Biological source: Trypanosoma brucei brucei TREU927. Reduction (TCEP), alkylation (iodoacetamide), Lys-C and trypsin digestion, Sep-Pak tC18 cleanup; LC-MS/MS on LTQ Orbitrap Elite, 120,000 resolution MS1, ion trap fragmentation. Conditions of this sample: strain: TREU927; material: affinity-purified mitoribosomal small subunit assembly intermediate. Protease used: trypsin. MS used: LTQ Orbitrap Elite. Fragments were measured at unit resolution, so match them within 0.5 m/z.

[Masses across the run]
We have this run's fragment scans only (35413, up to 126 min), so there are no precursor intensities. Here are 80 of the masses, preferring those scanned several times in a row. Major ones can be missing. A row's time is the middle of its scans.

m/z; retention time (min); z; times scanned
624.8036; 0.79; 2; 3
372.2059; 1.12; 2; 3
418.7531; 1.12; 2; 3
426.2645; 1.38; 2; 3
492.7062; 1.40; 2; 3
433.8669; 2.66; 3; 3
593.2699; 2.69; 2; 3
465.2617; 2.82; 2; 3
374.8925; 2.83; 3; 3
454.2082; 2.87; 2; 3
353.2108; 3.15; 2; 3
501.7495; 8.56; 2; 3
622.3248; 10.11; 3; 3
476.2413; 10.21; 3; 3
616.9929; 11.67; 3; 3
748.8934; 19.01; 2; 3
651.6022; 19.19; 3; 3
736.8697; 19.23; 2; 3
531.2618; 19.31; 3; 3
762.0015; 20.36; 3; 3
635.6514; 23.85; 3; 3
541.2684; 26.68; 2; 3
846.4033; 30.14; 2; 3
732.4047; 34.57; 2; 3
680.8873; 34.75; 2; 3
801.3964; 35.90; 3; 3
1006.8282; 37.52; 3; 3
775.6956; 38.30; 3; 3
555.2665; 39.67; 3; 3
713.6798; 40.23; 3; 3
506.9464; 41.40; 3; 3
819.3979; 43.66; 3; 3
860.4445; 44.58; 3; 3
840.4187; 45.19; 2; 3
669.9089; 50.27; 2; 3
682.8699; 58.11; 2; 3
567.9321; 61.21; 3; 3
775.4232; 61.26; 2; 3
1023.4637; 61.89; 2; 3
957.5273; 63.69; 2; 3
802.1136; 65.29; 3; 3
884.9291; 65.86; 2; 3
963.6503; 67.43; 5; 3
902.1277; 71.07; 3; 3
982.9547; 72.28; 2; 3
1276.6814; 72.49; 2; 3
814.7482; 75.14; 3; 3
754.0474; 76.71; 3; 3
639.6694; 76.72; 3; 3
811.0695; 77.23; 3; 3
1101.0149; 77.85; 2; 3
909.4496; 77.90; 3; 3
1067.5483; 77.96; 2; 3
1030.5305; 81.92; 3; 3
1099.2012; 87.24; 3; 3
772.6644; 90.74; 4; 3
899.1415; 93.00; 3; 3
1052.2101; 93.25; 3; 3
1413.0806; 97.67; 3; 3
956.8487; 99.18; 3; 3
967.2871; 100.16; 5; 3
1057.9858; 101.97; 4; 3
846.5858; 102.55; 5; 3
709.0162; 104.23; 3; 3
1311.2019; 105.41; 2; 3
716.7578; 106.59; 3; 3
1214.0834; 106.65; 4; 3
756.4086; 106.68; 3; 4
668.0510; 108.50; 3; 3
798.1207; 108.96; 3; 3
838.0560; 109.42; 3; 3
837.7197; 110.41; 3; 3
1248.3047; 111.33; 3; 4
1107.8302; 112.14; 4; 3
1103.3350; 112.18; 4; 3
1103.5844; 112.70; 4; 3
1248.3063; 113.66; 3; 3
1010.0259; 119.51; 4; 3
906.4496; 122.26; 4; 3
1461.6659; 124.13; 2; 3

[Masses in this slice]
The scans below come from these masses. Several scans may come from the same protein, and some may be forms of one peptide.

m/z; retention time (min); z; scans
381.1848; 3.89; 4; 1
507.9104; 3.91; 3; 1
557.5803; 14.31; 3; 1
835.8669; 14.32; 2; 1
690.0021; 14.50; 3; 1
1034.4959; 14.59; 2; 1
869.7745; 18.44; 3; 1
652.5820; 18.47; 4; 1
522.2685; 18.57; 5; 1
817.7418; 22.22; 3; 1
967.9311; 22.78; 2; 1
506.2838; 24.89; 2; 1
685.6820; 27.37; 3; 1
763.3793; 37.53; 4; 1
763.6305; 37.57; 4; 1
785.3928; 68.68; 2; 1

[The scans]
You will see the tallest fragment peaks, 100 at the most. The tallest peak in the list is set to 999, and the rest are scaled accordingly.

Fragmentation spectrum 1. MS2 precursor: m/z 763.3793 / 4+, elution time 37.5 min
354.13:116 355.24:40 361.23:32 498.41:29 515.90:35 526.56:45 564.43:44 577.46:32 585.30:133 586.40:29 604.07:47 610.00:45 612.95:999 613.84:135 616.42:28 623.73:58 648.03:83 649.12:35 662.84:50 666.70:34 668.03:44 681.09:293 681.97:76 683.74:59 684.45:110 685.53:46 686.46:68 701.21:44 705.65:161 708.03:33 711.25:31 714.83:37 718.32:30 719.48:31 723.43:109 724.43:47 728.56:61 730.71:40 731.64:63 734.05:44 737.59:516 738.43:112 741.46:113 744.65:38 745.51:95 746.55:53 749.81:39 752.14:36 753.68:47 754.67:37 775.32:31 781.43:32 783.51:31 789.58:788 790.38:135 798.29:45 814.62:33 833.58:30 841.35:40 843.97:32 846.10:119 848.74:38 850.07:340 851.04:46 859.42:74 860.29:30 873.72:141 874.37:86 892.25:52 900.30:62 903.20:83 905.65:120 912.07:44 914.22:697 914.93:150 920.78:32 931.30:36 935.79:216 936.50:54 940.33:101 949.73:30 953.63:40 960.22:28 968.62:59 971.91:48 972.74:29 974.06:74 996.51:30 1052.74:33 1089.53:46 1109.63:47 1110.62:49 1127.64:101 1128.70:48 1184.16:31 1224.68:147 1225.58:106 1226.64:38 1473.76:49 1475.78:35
Ion assignments: 361.23: y(2) | 498.41: y(3) | 585.30: y(4) | 586.40: y(4) iso1 | 612.95: y(10)(2+) | 648.03: y(17)(3+) | 681.09: b(12)(2+) | 684.45: y(5) | 685.53: y(5) iso1 | 737.59: b(13)(2+) | 783.51: y(6) | 789.58: y(14)(2+) | 814.62: b(15)(2+) | 846.10: y(15)(2+) | 850.07: b(16)(2+) or y(22)(3+) | 859.42: b(8) | 860.29: b(8) iso1 | 873.72: y(23)(3+) | 903.20: y(16)(2+) | 914.22: b(17)(2+) | 940.33: y(25)(3+) | 996.51: b(9) | 1127.64: y(9) | 1128.70: y(9) iso1 | 1184.16: b(22)(2+) | 1224.68: y(10) | 1225.58: y(10) iso1 | 1473.76: b(13)
Peptide call: MTSIAHFAHIHNIPGAQPPSC(+57.02)VVSHWR
Probability correct: 99%
Runners-up: none
Protein: Methyltransferase (Tb11.02.5100, Q384U7)

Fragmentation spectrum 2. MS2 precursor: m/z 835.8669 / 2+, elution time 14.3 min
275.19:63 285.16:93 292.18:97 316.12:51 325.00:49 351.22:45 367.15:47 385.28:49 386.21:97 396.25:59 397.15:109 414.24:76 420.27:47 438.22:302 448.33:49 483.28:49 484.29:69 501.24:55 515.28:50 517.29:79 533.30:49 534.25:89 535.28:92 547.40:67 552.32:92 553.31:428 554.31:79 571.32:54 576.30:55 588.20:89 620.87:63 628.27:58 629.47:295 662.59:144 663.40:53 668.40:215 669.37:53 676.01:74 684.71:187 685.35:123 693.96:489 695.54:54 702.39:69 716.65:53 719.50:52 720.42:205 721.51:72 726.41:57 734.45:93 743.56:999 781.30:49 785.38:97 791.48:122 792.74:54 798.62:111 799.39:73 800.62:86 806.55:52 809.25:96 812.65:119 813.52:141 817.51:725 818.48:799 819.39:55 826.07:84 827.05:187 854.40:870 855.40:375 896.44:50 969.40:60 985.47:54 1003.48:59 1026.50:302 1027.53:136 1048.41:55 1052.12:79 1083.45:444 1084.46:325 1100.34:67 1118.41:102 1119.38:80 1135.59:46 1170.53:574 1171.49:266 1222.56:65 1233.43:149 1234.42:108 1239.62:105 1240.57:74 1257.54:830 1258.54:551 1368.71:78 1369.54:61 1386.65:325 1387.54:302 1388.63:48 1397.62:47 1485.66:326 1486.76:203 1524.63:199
Ion assignments: 275.19: y(2) | 285.16: b(3) | 386.21: a(4) | 396.25: b(4)-H2O | 397.15: b(4)-NH3 | 414.24: b(4) | 420.27: y(3)-H2O | 438.22: y(3) | 483.28: b(5)-H2O | 484.29: b(5)-NH3 | 501.24: b(5) | 535.28: y(4)-H2O | 553.31: y(4) | 554.31: y(4) iso1 | 571.32: b(6)-NH3 | 588.20: b(6) | 628.27: b(7)-NH3 | 629.47: y(11)(2+) | 668.40: y(5) | 669.37: y(5) iso1 | 693.96: y(12)(2+) | 702.39: b(8) | 734.45: y(13)-H2O(2+) | 743.56: y(13)(2+) | 827.05: precursor-H2O(2+) | 854.40: y(6) | 855.40: y(6) iso1 | 969.40: y(7) | 985.47: b(10)-H2O | 1003.48: b(10) | 1026.50: y(8) | 1027.53: y(8) iso1 | 1083.45: y(9) | 1084.46: y(9) iso1 | 1118.41: b(11) | 1119.38: b(11) iso1 | 1170.53: y(10) | 1171.49: y(10) iso1 | 1233.43: b(12) | 1234.42: b(12) iso1 | 1239.62: y(11)-H2O | 1257.54: y(11) | 1258.54: y(11) iso1 | 1386.65: y(12) | 1387.54: y(12) iso1 | 1485.66: y(13) | 1486.76: y(13) iso1 | 1524.63: b(14)
Peptide call: GQVESSGGDWDDYKK
Probability correct: 99%
Runners-up: none
Protein: Methyltransferase (Tb11.02.5100, Q384U7)

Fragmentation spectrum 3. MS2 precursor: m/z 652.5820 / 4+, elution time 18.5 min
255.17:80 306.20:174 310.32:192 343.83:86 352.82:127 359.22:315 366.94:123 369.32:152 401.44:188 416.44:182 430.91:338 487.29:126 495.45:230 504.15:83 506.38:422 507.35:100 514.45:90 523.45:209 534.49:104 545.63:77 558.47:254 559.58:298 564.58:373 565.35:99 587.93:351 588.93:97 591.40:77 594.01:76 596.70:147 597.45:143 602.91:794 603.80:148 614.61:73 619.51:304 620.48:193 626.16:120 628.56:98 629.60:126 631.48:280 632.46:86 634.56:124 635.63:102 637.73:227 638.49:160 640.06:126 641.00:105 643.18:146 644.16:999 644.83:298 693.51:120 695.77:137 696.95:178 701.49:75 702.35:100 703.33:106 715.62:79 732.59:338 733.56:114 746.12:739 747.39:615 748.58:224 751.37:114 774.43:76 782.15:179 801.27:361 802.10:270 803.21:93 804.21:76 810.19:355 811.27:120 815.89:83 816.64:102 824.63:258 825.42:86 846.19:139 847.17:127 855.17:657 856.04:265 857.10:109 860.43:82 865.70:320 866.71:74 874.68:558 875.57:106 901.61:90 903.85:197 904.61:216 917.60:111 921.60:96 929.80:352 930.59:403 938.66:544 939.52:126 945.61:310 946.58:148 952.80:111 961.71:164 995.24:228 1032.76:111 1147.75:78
Ion assignments: 310.32: b(5)(2+) | 359.22: y(3) | 366.94: b(6)(2+) | 369.32: b(3) | 430.91: b(7)(2+) | 487.29: y(4) | 495.45: b(8)(2+) | 506.38: b(4) | 507.35: b(4) iso1 | 558.47: y(5) | 559.58: b(9)(2+) | 591.40: a(5) | 602.91: b(10)(2+) | 619.51: b(5) | 701.49: y(18)(3+) | 702.35: y(12)(2+) | 732.59: b(6) | 733.56: b(6) iso1 | 746.12: y(13)(2+) | 747.39: y(19)(3+) | 782.15: b(13)(2+) | 801.27: y(7) | 810.19: y(14)(2+) | 874.68: y(15)(2+) | 938.66: y(16)(2+) | 961.71: b(16)(2+) or a(8) | 995.24: y(17)(2+)
Peptide call: RLVHLLQEQSENDEDDKAQAIR
Probability correct: 99%
Runners-up: none
Protein: Methyltransferase (Tb11.02.5100, Q384U7)

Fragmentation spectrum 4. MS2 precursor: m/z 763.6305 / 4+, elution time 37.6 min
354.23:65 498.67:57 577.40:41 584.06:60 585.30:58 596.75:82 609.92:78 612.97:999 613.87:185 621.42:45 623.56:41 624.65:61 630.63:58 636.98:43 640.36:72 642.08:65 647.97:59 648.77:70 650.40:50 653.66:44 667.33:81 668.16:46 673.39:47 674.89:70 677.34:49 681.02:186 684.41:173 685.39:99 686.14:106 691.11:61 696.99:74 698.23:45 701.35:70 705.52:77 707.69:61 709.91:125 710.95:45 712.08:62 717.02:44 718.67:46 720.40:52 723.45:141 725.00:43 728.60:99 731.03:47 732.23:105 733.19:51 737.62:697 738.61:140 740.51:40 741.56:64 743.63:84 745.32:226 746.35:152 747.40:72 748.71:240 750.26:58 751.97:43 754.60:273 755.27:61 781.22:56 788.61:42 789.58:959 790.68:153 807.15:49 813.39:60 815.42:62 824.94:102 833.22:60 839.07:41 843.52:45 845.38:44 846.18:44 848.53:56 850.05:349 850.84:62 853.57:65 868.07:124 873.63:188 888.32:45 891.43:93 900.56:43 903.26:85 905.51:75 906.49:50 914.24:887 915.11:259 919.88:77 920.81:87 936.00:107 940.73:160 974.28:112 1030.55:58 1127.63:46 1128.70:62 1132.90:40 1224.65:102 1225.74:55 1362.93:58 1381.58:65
Ion assignments: 612.97: y(10)(2+) | 667.33: y(5)-NH3 | 668.16: y(5)-NH3 iso1 | 681.02: b(12)(2+) | 684.41: y(5) | 685.39: y(5) iso1 | 728.60: b(13)-H2O(2+) | 737.62: b(13)(2+) | 789.58: y(14)(2+) | 850.05: b(16)(2+) or y(22)(3+) | 873.63: y(23)(3+) | 903.26: y(16)(2+) | 914.24: b(17)(2+) | 1030.55: y(8) | 1127.63: y(9) | 1224.65: y(10) | 1225.74: y(10) iso1
Peptide call: MTSIAHFAHIHNIPGAQPPSC(+57.02)VVSHWR with an M+1 precursor
Probability correct: 95%
Runners-up: none
Protein: Methyltransferase (Tb11.02.5100, Q384U7)

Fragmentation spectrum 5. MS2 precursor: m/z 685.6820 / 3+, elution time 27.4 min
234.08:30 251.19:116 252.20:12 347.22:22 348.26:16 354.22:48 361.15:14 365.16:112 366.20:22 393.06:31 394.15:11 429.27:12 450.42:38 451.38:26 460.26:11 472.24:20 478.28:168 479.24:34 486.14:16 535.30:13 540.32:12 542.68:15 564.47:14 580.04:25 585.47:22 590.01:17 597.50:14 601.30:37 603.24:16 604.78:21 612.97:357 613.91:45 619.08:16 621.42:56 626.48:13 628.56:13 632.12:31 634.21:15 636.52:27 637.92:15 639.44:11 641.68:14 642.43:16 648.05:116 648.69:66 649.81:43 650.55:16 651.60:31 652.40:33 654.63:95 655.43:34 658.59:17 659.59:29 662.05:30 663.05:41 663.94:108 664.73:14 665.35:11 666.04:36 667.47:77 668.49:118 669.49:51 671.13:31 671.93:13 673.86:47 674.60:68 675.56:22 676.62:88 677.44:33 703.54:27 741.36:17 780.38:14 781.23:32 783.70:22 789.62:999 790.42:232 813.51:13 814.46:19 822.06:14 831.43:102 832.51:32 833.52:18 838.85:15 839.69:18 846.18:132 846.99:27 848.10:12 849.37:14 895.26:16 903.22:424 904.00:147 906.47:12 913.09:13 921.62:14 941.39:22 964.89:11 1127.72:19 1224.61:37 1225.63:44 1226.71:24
Compared with scan 1, this peptide measures about 995.46 Da lighter. Shared peaks include scan 1's y(4), y(10), y(10)(2+), y(14)(2+), y(15)(2+), y(16)(2+) and y(17)(3+). Moved by the same mass: scan 1's b(13) to 478.28 (b(4) here).
Ion assignments: 251.19: b(2) | 347.22: b(3)-H2O | 365.16: b(3) | 366.20: b(3) iso1 | 472.24: y(7)(2+) | 478.28: b(4) | 479.24: b(4) iso1 | 585.47: y(4) | 612.97: y(10)(2+) | 648.05: y(17)(3+) | 676.62: y(11)(2+) | 789.62: y(14)(2+) | 831.43: b(8) | 832.51: b(8) iso1 | 846.18: y(15)(2+) | 903.22: y(16)(2+) | 1224.61: y(10)
Peptide call: IHNIPGAQPPSC(+57.02)VVSHWR
Probability correct: 99%
Runners-up: none
Protein: Methyltransferase (Tb11.02.5100, Q384U7)

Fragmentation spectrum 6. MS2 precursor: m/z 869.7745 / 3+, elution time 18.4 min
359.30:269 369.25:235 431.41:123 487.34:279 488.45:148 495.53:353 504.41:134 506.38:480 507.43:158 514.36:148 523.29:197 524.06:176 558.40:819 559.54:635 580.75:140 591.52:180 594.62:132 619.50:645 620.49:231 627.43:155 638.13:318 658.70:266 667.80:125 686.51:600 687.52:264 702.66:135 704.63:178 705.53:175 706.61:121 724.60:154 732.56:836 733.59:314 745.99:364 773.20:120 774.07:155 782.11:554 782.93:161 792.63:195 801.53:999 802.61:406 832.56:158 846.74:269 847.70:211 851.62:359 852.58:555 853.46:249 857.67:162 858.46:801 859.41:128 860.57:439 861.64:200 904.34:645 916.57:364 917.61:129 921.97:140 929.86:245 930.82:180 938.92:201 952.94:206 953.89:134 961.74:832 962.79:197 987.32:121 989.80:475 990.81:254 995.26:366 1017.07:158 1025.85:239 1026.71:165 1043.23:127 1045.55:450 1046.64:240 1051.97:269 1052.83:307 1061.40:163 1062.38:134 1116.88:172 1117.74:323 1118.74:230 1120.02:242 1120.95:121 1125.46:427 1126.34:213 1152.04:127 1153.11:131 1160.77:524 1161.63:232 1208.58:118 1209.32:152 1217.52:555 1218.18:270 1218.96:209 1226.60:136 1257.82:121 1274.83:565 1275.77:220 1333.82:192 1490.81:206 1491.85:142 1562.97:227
Same neutral mass as scan 3, in a different charge state and at about the same time. Shared peaks include that scan's b(13)(2+), y(3), y(4), y(5), y(7), y(12)(2+), y(13)(2+) and y(17)(2+).
Ion assignments: 359.30: y(3) | 369.25: b(3) | 487.34: y(4) | 495.53: b(8)(2+) | 506.38: b(4) | 507.43: b(4) iso1 | 523.29: y(9)(2+) | 558.40: y(5) | 591.52: a(5) | 619.50: b(5) | 620.49: b(5) iso1 | 638.13: y(11)(2+) | 686.51: y(6) | 687.52: y(6) iso1 | 702.66: y(12)(2+) | 724.60: b(12)(2+) | 732.56: b(6) | 733.59: b(6) iso1 | 745.99: y(13)(2+) | 782.11: b(13)(2+) | 801.53: y(7) | 802.61: y(7) iso1 | 846.74: b(14)(2+) | 860.57: b(7) | 861.64: b(7) iso1 | 904.34: b(15)(2+) | 916.57: y(8) | 917.61: y(8) iso1 | 961.74: b(16)(2+) | 989.80: b(8) | 990.81: b(8) iso1 | 995.26: y(17)(2+) | 1025.85: b(17)(2+) | 1045.55: y(9) | 1046.64: y(9) iso1 | 1061.40: b(18)(2+) | 1117.74: b(9) | 1118.74: b(9) iso1 | 1120.02: y(19)(2+) | 1125.46: b(19)(2+) | 1217.52: b(21)(2+) | 1333.82: b(11) | 1490.81: y(13) | 1491.85: y(13) iso1 | 1562.97: b(13)
Peptide call: RLVHLLQEQSENDEDDKAQAIR
Probability correct: 99%
Runners-up: none
Protein: Methyltransferase (Tb11.02.5100, Q384U7)

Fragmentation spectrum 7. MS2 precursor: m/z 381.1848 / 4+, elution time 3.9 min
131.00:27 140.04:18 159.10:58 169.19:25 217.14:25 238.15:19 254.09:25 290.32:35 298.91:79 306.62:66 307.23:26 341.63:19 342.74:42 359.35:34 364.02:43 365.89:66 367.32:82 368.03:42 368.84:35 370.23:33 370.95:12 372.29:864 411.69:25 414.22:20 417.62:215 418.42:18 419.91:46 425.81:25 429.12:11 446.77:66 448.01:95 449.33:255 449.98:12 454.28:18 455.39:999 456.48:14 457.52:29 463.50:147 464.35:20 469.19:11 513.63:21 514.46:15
Ion assignments: 159.10: b(2) | 417.62: y(10)(3+) | 449.33: y(11)-H2O(3+) | 455.39: y(11)(3+) | 463.50: y(7)(2+)
Peptide call: GTLSHTPTDHHYR
Probability correct: 99%
Runners-up: none
Protein: Methyltransferase (Tb11.02.5100, Q384U7)

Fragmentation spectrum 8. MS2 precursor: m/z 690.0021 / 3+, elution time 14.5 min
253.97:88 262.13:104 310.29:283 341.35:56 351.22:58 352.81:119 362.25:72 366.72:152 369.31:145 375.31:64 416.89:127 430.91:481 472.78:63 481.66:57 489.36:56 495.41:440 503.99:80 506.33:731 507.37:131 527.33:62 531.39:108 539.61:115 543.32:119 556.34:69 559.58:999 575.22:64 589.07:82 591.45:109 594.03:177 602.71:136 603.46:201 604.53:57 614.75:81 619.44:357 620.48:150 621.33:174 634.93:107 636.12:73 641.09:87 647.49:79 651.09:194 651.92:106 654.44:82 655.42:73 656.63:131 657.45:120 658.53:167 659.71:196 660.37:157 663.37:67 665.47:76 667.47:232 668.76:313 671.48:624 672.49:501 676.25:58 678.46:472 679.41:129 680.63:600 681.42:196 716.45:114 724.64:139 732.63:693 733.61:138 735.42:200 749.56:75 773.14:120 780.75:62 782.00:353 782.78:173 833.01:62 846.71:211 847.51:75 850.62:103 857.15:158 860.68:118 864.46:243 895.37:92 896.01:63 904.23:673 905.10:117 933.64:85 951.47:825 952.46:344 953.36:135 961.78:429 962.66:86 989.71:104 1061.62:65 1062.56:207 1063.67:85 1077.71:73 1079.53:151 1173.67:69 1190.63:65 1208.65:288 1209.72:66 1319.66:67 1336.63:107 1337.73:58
Against scan 3, this peptide measures about 539.31 Da lighter. The peaks in common include that scan's b(3), b(5), b(5)(2+), b(6), b(7)(2+), b(8)(2+) and b(9)(2+). Moved by the same mass, divided by the ion's charge: scan 3's y(7) to 262.13 (y(2) here), y(16)(2+) to 668.76 (y(11)(2+) here).
Ion assignments: 253.97: b(4)(2+) or y(4)(2+) | 262.13: y(2) | 310.29: b(5)(2+) | 341.35: a(3) | 369.31: b(3) | 430.91: b(7)(2+) | 495.41: b(8)(2+) | 506.33: y(4) | 507.37: y(4) iso1 | 559.58: b(9)(2+) | 594.03: b(10)-H2O(2+) | 619.44: b(5) | 620.48: b(5) iso1 | 621.33: y(5) | 658.53: b(11)-H2O(2+) | 667.47: b(11)(2+) | 668.76: y(11)(2+) | 724.64: b(12)(2+) | 732.63: b(6) | 733.61: b(6) iso1 | 735.42: y(6) | 773.14: b(13)-H2O(2+) or y(13)-H2O(2+) | 782.00: y(13)(2+) or b(13)(2+) | 846.71: b(14)(2+) | 850.62: y(14)(2+) | 860.68: b(7) | 864.46: y(7) | 904.23: b(15)(2+) | 951.47: y(8) | 952.46: y(8) iso1 | 961.78: b(16)(2+) | 989.71: b(8) | 1079.53: y(9) | 1190.63: y(10)-H2O | 1208.65: y(10) | 1209.72: y(10) iso1 | 1319.66: y(11)-NH3 | 1336.63: y(11) | 1337.73: y(11) iso1
Peptide call: RLVHLLQEQSENDEDDK
Probability correct: 99%
Runners-up: none
Protein: Methyltransferase (Tb11.02.5100, Q384U7)

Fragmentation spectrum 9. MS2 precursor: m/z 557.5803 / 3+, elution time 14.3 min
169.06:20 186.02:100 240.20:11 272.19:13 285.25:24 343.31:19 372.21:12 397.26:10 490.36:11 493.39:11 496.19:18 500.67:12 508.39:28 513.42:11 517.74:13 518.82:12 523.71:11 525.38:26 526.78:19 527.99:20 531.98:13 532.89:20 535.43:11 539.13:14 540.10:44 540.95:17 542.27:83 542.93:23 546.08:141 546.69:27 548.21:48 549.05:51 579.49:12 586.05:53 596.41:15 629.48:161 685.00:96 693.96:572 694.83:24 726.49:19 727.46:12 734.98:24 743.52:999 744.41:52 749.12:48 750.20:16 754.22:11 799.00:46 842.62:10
Same neutral mass as scan 2, at another charge and at about the same time. Recurring here: scan 2's b(3), y(11)(2+), y(12)(2+) and y(13)(2+).
Ion assignments: 169.06: b(2)-NH3 | 186.02: b(2) | 285.25: b(3) | 542.27: y(9)(2+) | 586.05: y(10)(2+) | 629.48: y(11)(2+) | 685.00: y(12)-H2O(2+) | 693.96: y(12)(2+) | 743.52: y(13)(2+)
Peptide call: GQVESSGGDWDDYKK
Probability correct: 90%
Runners-up: none
Protein: Methyltransferase (Tb11.02.5100, Q384U7)

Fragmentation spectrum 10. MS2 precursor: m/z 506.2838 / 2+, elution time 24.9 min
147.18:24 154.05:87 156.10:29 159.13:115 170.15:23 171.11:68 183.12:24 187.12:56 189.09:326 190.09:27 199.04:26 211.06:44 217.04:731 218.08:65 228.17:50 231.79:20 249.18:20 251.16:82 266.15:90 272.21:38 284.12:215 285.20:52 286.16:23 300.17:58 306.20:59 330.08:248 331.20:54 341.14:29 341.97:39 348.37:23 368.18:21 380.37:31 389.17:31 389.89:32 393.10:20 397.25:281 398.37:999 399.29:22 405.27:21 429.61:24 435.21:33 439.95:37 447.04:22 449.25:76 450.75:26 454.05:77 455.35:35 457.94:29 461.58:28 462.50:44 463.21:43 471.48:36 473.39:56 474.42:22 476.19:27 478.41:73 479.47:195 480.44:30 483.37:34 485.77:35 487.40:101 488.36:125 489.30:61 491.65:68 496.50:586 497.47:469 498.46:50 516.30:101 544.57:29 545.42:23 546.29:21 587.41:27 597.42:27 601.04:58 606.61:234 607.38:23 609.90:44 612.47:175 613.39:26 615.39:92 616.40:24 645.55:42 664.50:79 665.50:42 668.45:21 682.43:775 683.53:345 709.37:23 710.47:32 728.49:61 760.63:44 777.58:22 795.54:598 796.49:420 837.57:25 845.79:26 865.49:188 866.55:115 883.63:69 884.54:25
Ion assignments: 147.18: y(1) | 159.13: imm W | 189.09: a(2) | 199.04: b(2)-H2O | 217.04: b(2) | 266.15: y(2)-H2O | 284.12: y(2) | 330.08: b(3) | 397.25: y(3) | 398.37: y(6)(2+) | 496.50: y(4) | 516.30: b(4) | 597.42: b(5)-H2O | 615.39: b(5) | 616.40: b(5) iso1 | 682.43: y(5) | 683.53: y(5) iso1 | 710.47: b(6)-H2O | 728.49: b(6) | 795.54: y(6) | 865.49: b(7) | 866.55: b(7) iso1
Peptide call: SELWVLHK
Probability correct: 99%
Runners-up: none
Protein: Methyltransferase (Tb11.02.5100, Q384U7)

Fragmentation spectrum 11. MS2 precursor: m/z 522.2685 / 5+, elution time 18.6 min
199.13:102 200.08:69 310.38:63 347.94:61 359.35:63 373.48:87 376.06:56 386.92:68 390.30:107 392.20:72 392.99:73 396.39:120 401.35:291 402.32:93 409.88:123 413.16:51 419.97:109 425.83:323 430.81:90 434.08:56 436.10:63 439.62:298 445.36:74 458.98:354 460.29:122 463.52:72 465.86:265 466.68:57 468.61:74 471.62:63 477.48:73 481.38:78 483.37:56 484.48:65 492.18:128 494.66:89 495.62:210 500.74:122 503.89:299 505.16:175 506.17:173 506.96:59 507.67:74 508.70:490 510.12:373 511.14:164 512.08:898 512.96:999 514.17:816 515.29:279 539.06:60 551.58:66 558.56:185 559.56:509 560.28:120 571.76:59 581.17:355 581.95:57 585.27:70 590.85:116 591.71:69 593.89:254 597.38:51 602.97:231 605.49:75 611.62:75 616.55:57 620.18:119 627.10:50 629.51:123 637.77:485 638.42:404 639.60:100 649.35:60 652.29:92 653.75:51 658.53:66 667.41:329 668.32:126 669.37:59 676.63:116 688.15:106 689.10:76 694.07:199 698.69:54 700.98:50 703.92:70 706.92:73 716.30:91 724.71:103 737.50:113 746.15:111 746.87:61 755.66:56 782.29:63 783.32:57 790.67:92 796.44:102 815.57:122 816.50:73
Same neutral mass as scan 6, in a different charge state and at about the same time. Shared peaks include that scan's b(12)(2+), y(3), y(11)(2+) and y(13)(2+).
Ion assignments: 359.35: y(3) | 401.35: y(7)(2+) | 425.83: y(11)(3+) | 430.81: b(7)(2+) | 458.98: y(8)(2+) | 559.56: b(9)(2+) | 602.97: b(10)(2+) or b(15)(3+) | 637.77: y(11)(2+) | 667.41: b(11)(2+) | 724.71: b(12)(2+) | 746.15: y(13)(2+)
Peptide call: RLVHLLQEQSENDEDDKAQAIR
Probability correct: 95%
Runners-up: none
Protein: Methyltransferase (Tb11.02.5100, Q384U7)

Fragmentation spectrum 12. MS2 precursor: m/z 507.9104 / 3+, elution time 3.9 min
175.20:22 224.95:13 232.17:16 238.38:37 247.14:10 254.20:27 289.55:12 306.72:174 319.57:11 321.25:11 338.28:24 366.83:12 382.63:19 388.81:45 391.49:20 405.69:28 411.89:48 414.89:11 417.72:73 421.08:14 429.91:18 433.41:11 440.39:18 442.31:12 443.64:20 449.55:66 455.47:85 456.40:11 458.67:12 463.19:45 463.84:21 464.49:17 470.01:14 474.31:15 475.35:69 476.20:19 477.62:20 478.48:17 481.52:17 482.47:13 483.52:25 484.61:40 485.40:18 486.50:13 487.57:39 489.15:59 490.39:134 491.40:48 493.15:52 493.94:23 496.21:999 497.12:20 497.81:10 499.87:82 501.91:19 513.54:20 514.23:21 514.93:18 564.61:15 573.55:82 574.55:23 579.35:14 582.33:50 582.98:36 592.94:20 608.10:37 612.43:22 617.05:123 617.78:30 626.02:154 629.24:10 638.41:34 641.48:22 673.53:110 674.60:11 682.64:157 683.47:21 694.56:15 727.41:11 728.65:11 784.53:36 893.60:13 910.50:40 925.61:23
Ion assignments: 175.20: y(1) | 254.20: b(3)-H2O | 306.72: y(4)(2+) | 338.28: y(2) | 463.19: y(7)(2+) | 475.35: y(3) | 476.20: y(3) iso1 | 496.21: b(5) | 497.12: b(5) iso1 | 573.55: y(9)-H2O(2+) | 582.33: y(9)(2+) | 612.43: y(4) | 617.05: y(10)-H2O(2+) | 626.02: y(10)(2+) | 673.53: y(11)-H2O(2+) | 682.64: y(11)(2+) | 910.50: b(9) | 925.61: y(7)
Peptide call: GTLSHTPTDHHYR
Probability correct: 99%
Runners-up: none
Protein: Methyltransferase (Tb11.02.5100, Q384U7)

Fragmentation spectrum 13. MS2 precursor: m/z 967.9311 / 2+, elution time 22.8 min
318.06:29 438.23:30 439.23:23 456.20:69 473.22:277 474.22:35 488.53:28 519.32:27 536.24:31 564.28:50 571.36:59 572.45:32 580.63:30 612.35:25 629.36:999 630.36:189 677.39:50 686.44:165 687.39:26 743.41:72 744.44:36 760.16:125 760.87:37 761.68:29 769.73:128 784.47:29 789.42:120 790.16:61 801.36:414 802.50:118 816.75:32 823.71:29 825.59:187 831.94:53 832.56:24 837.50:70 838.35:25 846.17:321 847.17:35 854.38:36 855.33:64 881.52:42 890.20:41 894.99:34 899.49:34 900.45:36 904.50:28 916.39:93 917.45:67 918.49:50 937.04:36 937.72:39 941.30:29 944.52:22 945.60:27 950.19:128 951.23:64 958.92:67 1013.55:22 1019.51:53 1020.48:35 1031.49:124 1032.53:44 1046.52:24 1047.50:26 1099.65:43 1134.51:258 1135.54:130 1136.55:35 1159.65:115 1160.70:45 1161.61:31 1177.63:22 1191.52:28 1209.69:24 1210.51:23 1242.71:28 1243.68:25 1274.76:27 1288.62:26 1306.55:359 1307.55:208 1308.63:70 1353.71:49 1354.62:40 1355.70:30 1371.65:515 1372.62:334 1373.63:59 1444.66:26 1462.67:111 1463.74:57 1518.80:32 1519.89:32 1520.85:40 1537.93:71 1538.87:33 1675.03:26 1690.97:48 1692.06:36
Ion assignments: 456.20: y(4)-NH3 | 473.22: y(4) | 474.22: y(4) iso1 | 536.24: a(5) | 564.28: b(5) | 612.35: y(6)-NH3 | 629.36: y(6) | 630.36: y(6) iso1 | 686.44: y(13)(2+) | 760.16: y(14)(2+) | 784.47: y(8)-NH3 | 801.36: y(8) | 802.50: y(8) iso1 | 825.59: y(15)(2+) | 899.49: y(9)-NH3 | 904.50: b(8) | 916.39: y(9) | 917.45: y(9) iso1 | 1013.55: y(10)-H2O | 1019.51: b(9) | 1020.48: b(9) iso1 | 1031.49: y(10) | 1032.53: y(10) iso1 | 1134.51: b(10) | 1135.54: b(10) iso1 | 1159.65: y(11) | 1160.70: y(11) iso1 | 1191.52: b(11) | 1288.62: b(12)-H2O | 1306.55: b(12) | 1307.55: b(12) iso1 | 1353.71: y(13)-H2O | 1371.65: y(13) | 1372.62: y(13) iso1 | 1444.66: b(14)-H2O | 1462.67: b(14) | 1463.74: b(14) iso1 | 1518.80: y(14) | 1519.89: y(14) iso1
Peptide call: VGEMFPDKDDGN(+0.98)GVPNSR
Probability correct: 99%
Runners-up: none
Protein: Methyltransferase (Tb11.02.5100, Q384U7)

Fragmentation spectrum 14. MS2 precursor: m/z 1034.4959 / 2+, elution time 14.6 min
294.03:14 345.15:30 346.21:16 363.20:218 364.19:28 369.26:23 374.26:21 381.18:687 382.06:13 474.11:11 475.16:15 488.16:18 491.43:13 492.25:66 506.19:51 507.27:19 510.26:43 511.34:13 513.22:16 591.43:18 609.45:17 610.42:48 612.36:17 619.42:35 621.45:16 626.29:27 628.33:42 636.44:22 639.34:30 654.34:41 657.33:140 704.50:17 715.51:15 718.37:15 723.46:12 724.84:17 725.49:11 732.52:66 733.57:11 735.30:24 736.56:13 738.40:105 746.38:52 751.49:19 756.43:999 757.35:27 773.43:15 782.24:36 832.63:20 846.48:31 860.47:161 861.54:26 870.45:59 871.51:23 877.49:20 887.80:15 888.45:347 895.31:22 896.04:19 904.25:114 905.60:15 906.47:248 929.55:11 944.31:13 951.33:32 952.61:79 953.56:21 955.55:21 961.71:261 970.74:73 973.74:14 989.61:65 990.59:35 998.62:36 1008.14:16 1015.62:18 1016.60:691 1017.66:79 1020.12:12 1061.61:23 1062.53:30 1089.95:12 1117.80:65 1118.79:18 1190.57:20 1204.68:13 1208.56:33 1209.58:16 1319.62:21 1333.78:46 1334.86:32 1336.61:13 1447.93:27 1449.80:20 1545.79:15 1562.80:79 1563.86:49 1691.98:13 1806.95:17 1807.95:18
Same neutral mass as scan 8, at another charge and at about the same time. Shared peaks include scan 8's b(7), b(8), b(15)(2+), b(16)(2+), y(4), y(6), y(8) and y(10).
Ion assignments: 369.26: b(3) | 506.19: y(4) | 507.27: y(4) iso1 | 619.42: b(5) | 732.52: b(6) | 733.57: b(6) iso1 | 735.30: y(6) | 832.63: a(7) | 860.47: b(7) | 861.54: b(7) iso1 | 904.25: b(15)(2+) | 951.33: y(8) | 961.71: b(16)(2+) | 989.61: b(8) | 990.59: b(8) iso1 | 1117.80: b(9) | 1118.79: b(9) iso1 | 1190.57: y(10)-H2O | 1204.68: b(10) | 1208.56: y(10) | 1209.58: y(10) iso1 | 1333.78: b(11) | 1334.86: b(11) iso1 | 1447.93: b(12)
Peptide call: RLVHLLQEQSENDEDDK
Probability correct: 98%
Runners-up: none
Protein: Methyltransferase (Tb11.02.5100, Q384U7)

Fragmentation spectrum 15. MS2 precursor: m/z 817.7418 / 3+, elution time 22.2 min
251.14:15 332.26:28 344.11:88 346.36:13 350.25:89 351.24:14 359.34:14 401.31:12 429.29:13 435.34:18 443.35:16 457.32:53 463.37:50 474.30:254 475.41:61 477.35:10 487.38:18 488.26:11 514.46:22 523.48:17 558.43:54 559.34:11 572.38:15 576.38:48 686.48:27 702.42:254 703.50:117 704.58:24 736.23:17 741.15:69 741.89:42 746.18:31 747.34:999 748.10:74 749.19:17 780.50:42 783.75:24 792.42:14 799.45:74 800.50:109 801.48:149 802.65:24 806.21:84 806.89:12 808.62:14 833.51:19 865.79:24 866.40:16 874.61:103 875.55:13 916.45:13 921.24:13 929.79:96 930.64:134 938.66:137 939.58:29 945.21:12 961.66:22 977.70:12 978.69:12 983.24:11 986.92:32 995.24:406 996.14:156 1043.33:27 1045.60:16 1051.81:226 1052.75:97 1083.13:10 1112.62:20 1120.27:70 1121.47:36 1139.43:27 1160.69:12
Relative to scan 3, this peptide measures about 156.10 Da lighter. The peaks in common include that scan's y(7), y(12)(2+), y(13)(2+), y(17)(2+) and y(19)(3+). Moved by the same mass: scan 3's b(4) to 350.25 (b(3) here), b(5) to 463.37 (b(4) here), b(6) to 576.38 (b(5) here).
Ion assignments: 332.26: b(3)-H2O | 344.11: y(6)(2+) or b(6)-H2O(2+) | 350.25: b(3) | 351.24: b(3) iso1 | 463.37: b(4) | 576.38: b(5) | 702.42: y(12)(2+) | 746.18: y(13)(2+) | 747.34: y(19)(3+) | 801.48: y(7) | 802.65: y(7) iso1 | 874.61: y(15)(2+) or b(15)-H2O(2+) | 929.79: y(16)-H2O(2+) or y(16)-NH3(2+) | 938.66: y(16)(2+) or b(16)-H2O(2+) | 961.66: b(8) | 995.24: y(17)(2+) | 1051.81: y(18)(2+) | 1120.27: y(19)(2+) | 1139.43: b(20)(2+)
Peptide call: LVHLLQEQSENDEDDKAQAIR
Probability correct: 99%
Runners-up: none
Protein: Methyltransferase (Tb11.02.5100, Q384U7)

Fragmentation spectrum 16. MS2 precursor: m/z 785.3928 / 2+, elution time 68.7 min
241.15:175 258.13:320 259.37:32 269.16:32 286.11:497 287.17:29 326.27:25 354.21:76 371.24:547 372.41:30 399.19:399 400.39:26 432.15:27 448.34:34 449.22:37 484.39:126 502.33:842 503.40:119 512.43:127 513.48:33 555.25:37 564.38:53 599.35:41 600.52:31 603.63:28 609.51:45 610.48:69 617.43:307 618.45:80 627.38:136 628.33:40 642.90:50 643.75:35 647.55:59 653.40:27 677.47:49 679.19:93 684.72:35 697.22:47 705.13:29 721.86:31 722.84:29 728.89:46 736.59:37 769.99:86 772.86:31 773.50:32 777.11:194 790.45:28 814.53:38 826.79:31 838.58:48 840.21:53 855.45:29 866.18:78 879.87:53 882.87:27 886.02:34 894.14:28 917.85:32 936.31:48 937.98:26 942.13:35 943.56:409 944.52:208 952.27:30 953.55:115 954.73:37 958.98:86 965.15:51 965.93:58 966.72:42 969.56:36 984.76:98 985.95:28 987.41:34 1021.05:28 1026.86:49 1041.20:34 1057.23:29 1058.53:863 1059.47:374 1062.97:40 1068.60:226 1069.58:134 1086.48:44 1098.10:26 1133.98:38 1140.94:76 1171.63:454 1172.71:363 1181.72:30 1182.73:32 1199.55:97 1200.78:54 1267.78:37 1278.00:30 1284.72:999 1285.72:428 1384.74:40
Ion assignments: 258.13: a(2) | 286.11: b(2) | 371.24: y(3) or a(3) | 399.19: b(3) | 400.39: b(3) iso1 | 484.39: a(4) or y(4)-H2O | 502.33: y(4) | 503.40: y(4) iso1 | 512.43: b(4) | 513.48: b(4) iso1 | 617.43: y(5) | 618.45: y(5) iso1 | 627.38: b(5) | 628.33: b(5) iso1 | 642.90: y(10)(2+) | 790.45: b(6) | 943.56: y(7) | 944.52: y(7) iso1 | 953.55: b(7) | 954.73: b(7) iso1 | 1058.53: y(8) | 1059.47: y(8) iso1 | 1068.60: b(8) | 1069.58: b(8) iso1 | 1171.63: y(9) | 1172.71: y(9) iso1 | 1199.55: b(9) | 1284.72: y(10) | 1285.72: y(10) iso1
Peptide call: WVLLDYYDMPVR
Probability correct: 99%
Runners-up: none
Protein: Methyltransferase (Tb11.02.5100, Q384U7)

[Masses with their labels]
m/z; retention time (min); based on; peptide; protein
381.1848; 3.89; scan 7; GTLSHTPTDHHYR; Methyltransferase (Q384U7)
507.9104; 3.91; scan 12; GTLSHTPTDHHYR; Methyltransferase (Q384U7)
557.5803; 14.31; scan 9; GQVESSGGDWDDYKK; Methyltransferase (Q384U7)
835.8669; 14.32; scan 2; GQVESSGGDWDDYKK; Methyltransferase (Q384U7)
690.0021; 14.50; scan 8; RLVHLLQEQSENDEDDK; Methyltransferase (Q384U7)
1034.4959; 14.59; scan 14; RLVHLLQEQSENDEDDK; Methyltransferase (Q384U7)
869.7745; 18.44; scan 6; RLVHLLQEQSENDEDDKAQAIR; Methyltransferase (Q384U7)
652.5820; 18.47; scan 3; RLVHLLQEQSENDEDDKAQAIR; Methyltransferase (Q384U7)
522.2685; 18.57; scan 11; RLVHLLQEQSENDEDDKAQAIR; Methyltransferase (Q384U7)
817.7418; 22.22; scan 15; LVHLLQEQSENDEDDKAQAIR; Methyltransferase (Q384U7)
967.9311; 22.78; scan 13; VGEMFPDKDDGN(+0.98)GVPNSR; Methyltransferase (Q384U7)
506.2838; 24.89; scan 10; SELWVLHK; Methyltransferase (Q384U7)
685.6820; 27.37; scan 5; IHNIPGAQPPSC(+57.02)VVSHWR; Methyltransferase (Q384U7)
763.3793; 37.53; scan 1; MTSIAHFAHIHNIPGAQPPSC(+57.02)VVSHWR; Methyltransferase (Q384U7)
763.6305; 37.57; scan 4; MTSIAHFAHIHNIPGAQPPSC(+57.02)VVSHWR with an M+1 precursor; Methyltransferase (Q384U7)
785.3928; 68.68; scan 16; WVLLDYYDMPVR; Methyltransferase (Q384U7)

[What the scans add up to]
- Scans 1, 2, 3, 4, 5, 6, 7, 8, 9, 10, 11, 12, 13, 14, 15 and 16: 10 peptides of Methyltransferase (Tb11.02.5100, Q384U7). These scans cover residues 278-295, 377-388, 391-403, 414-448 and 462-498 of its 553 residues.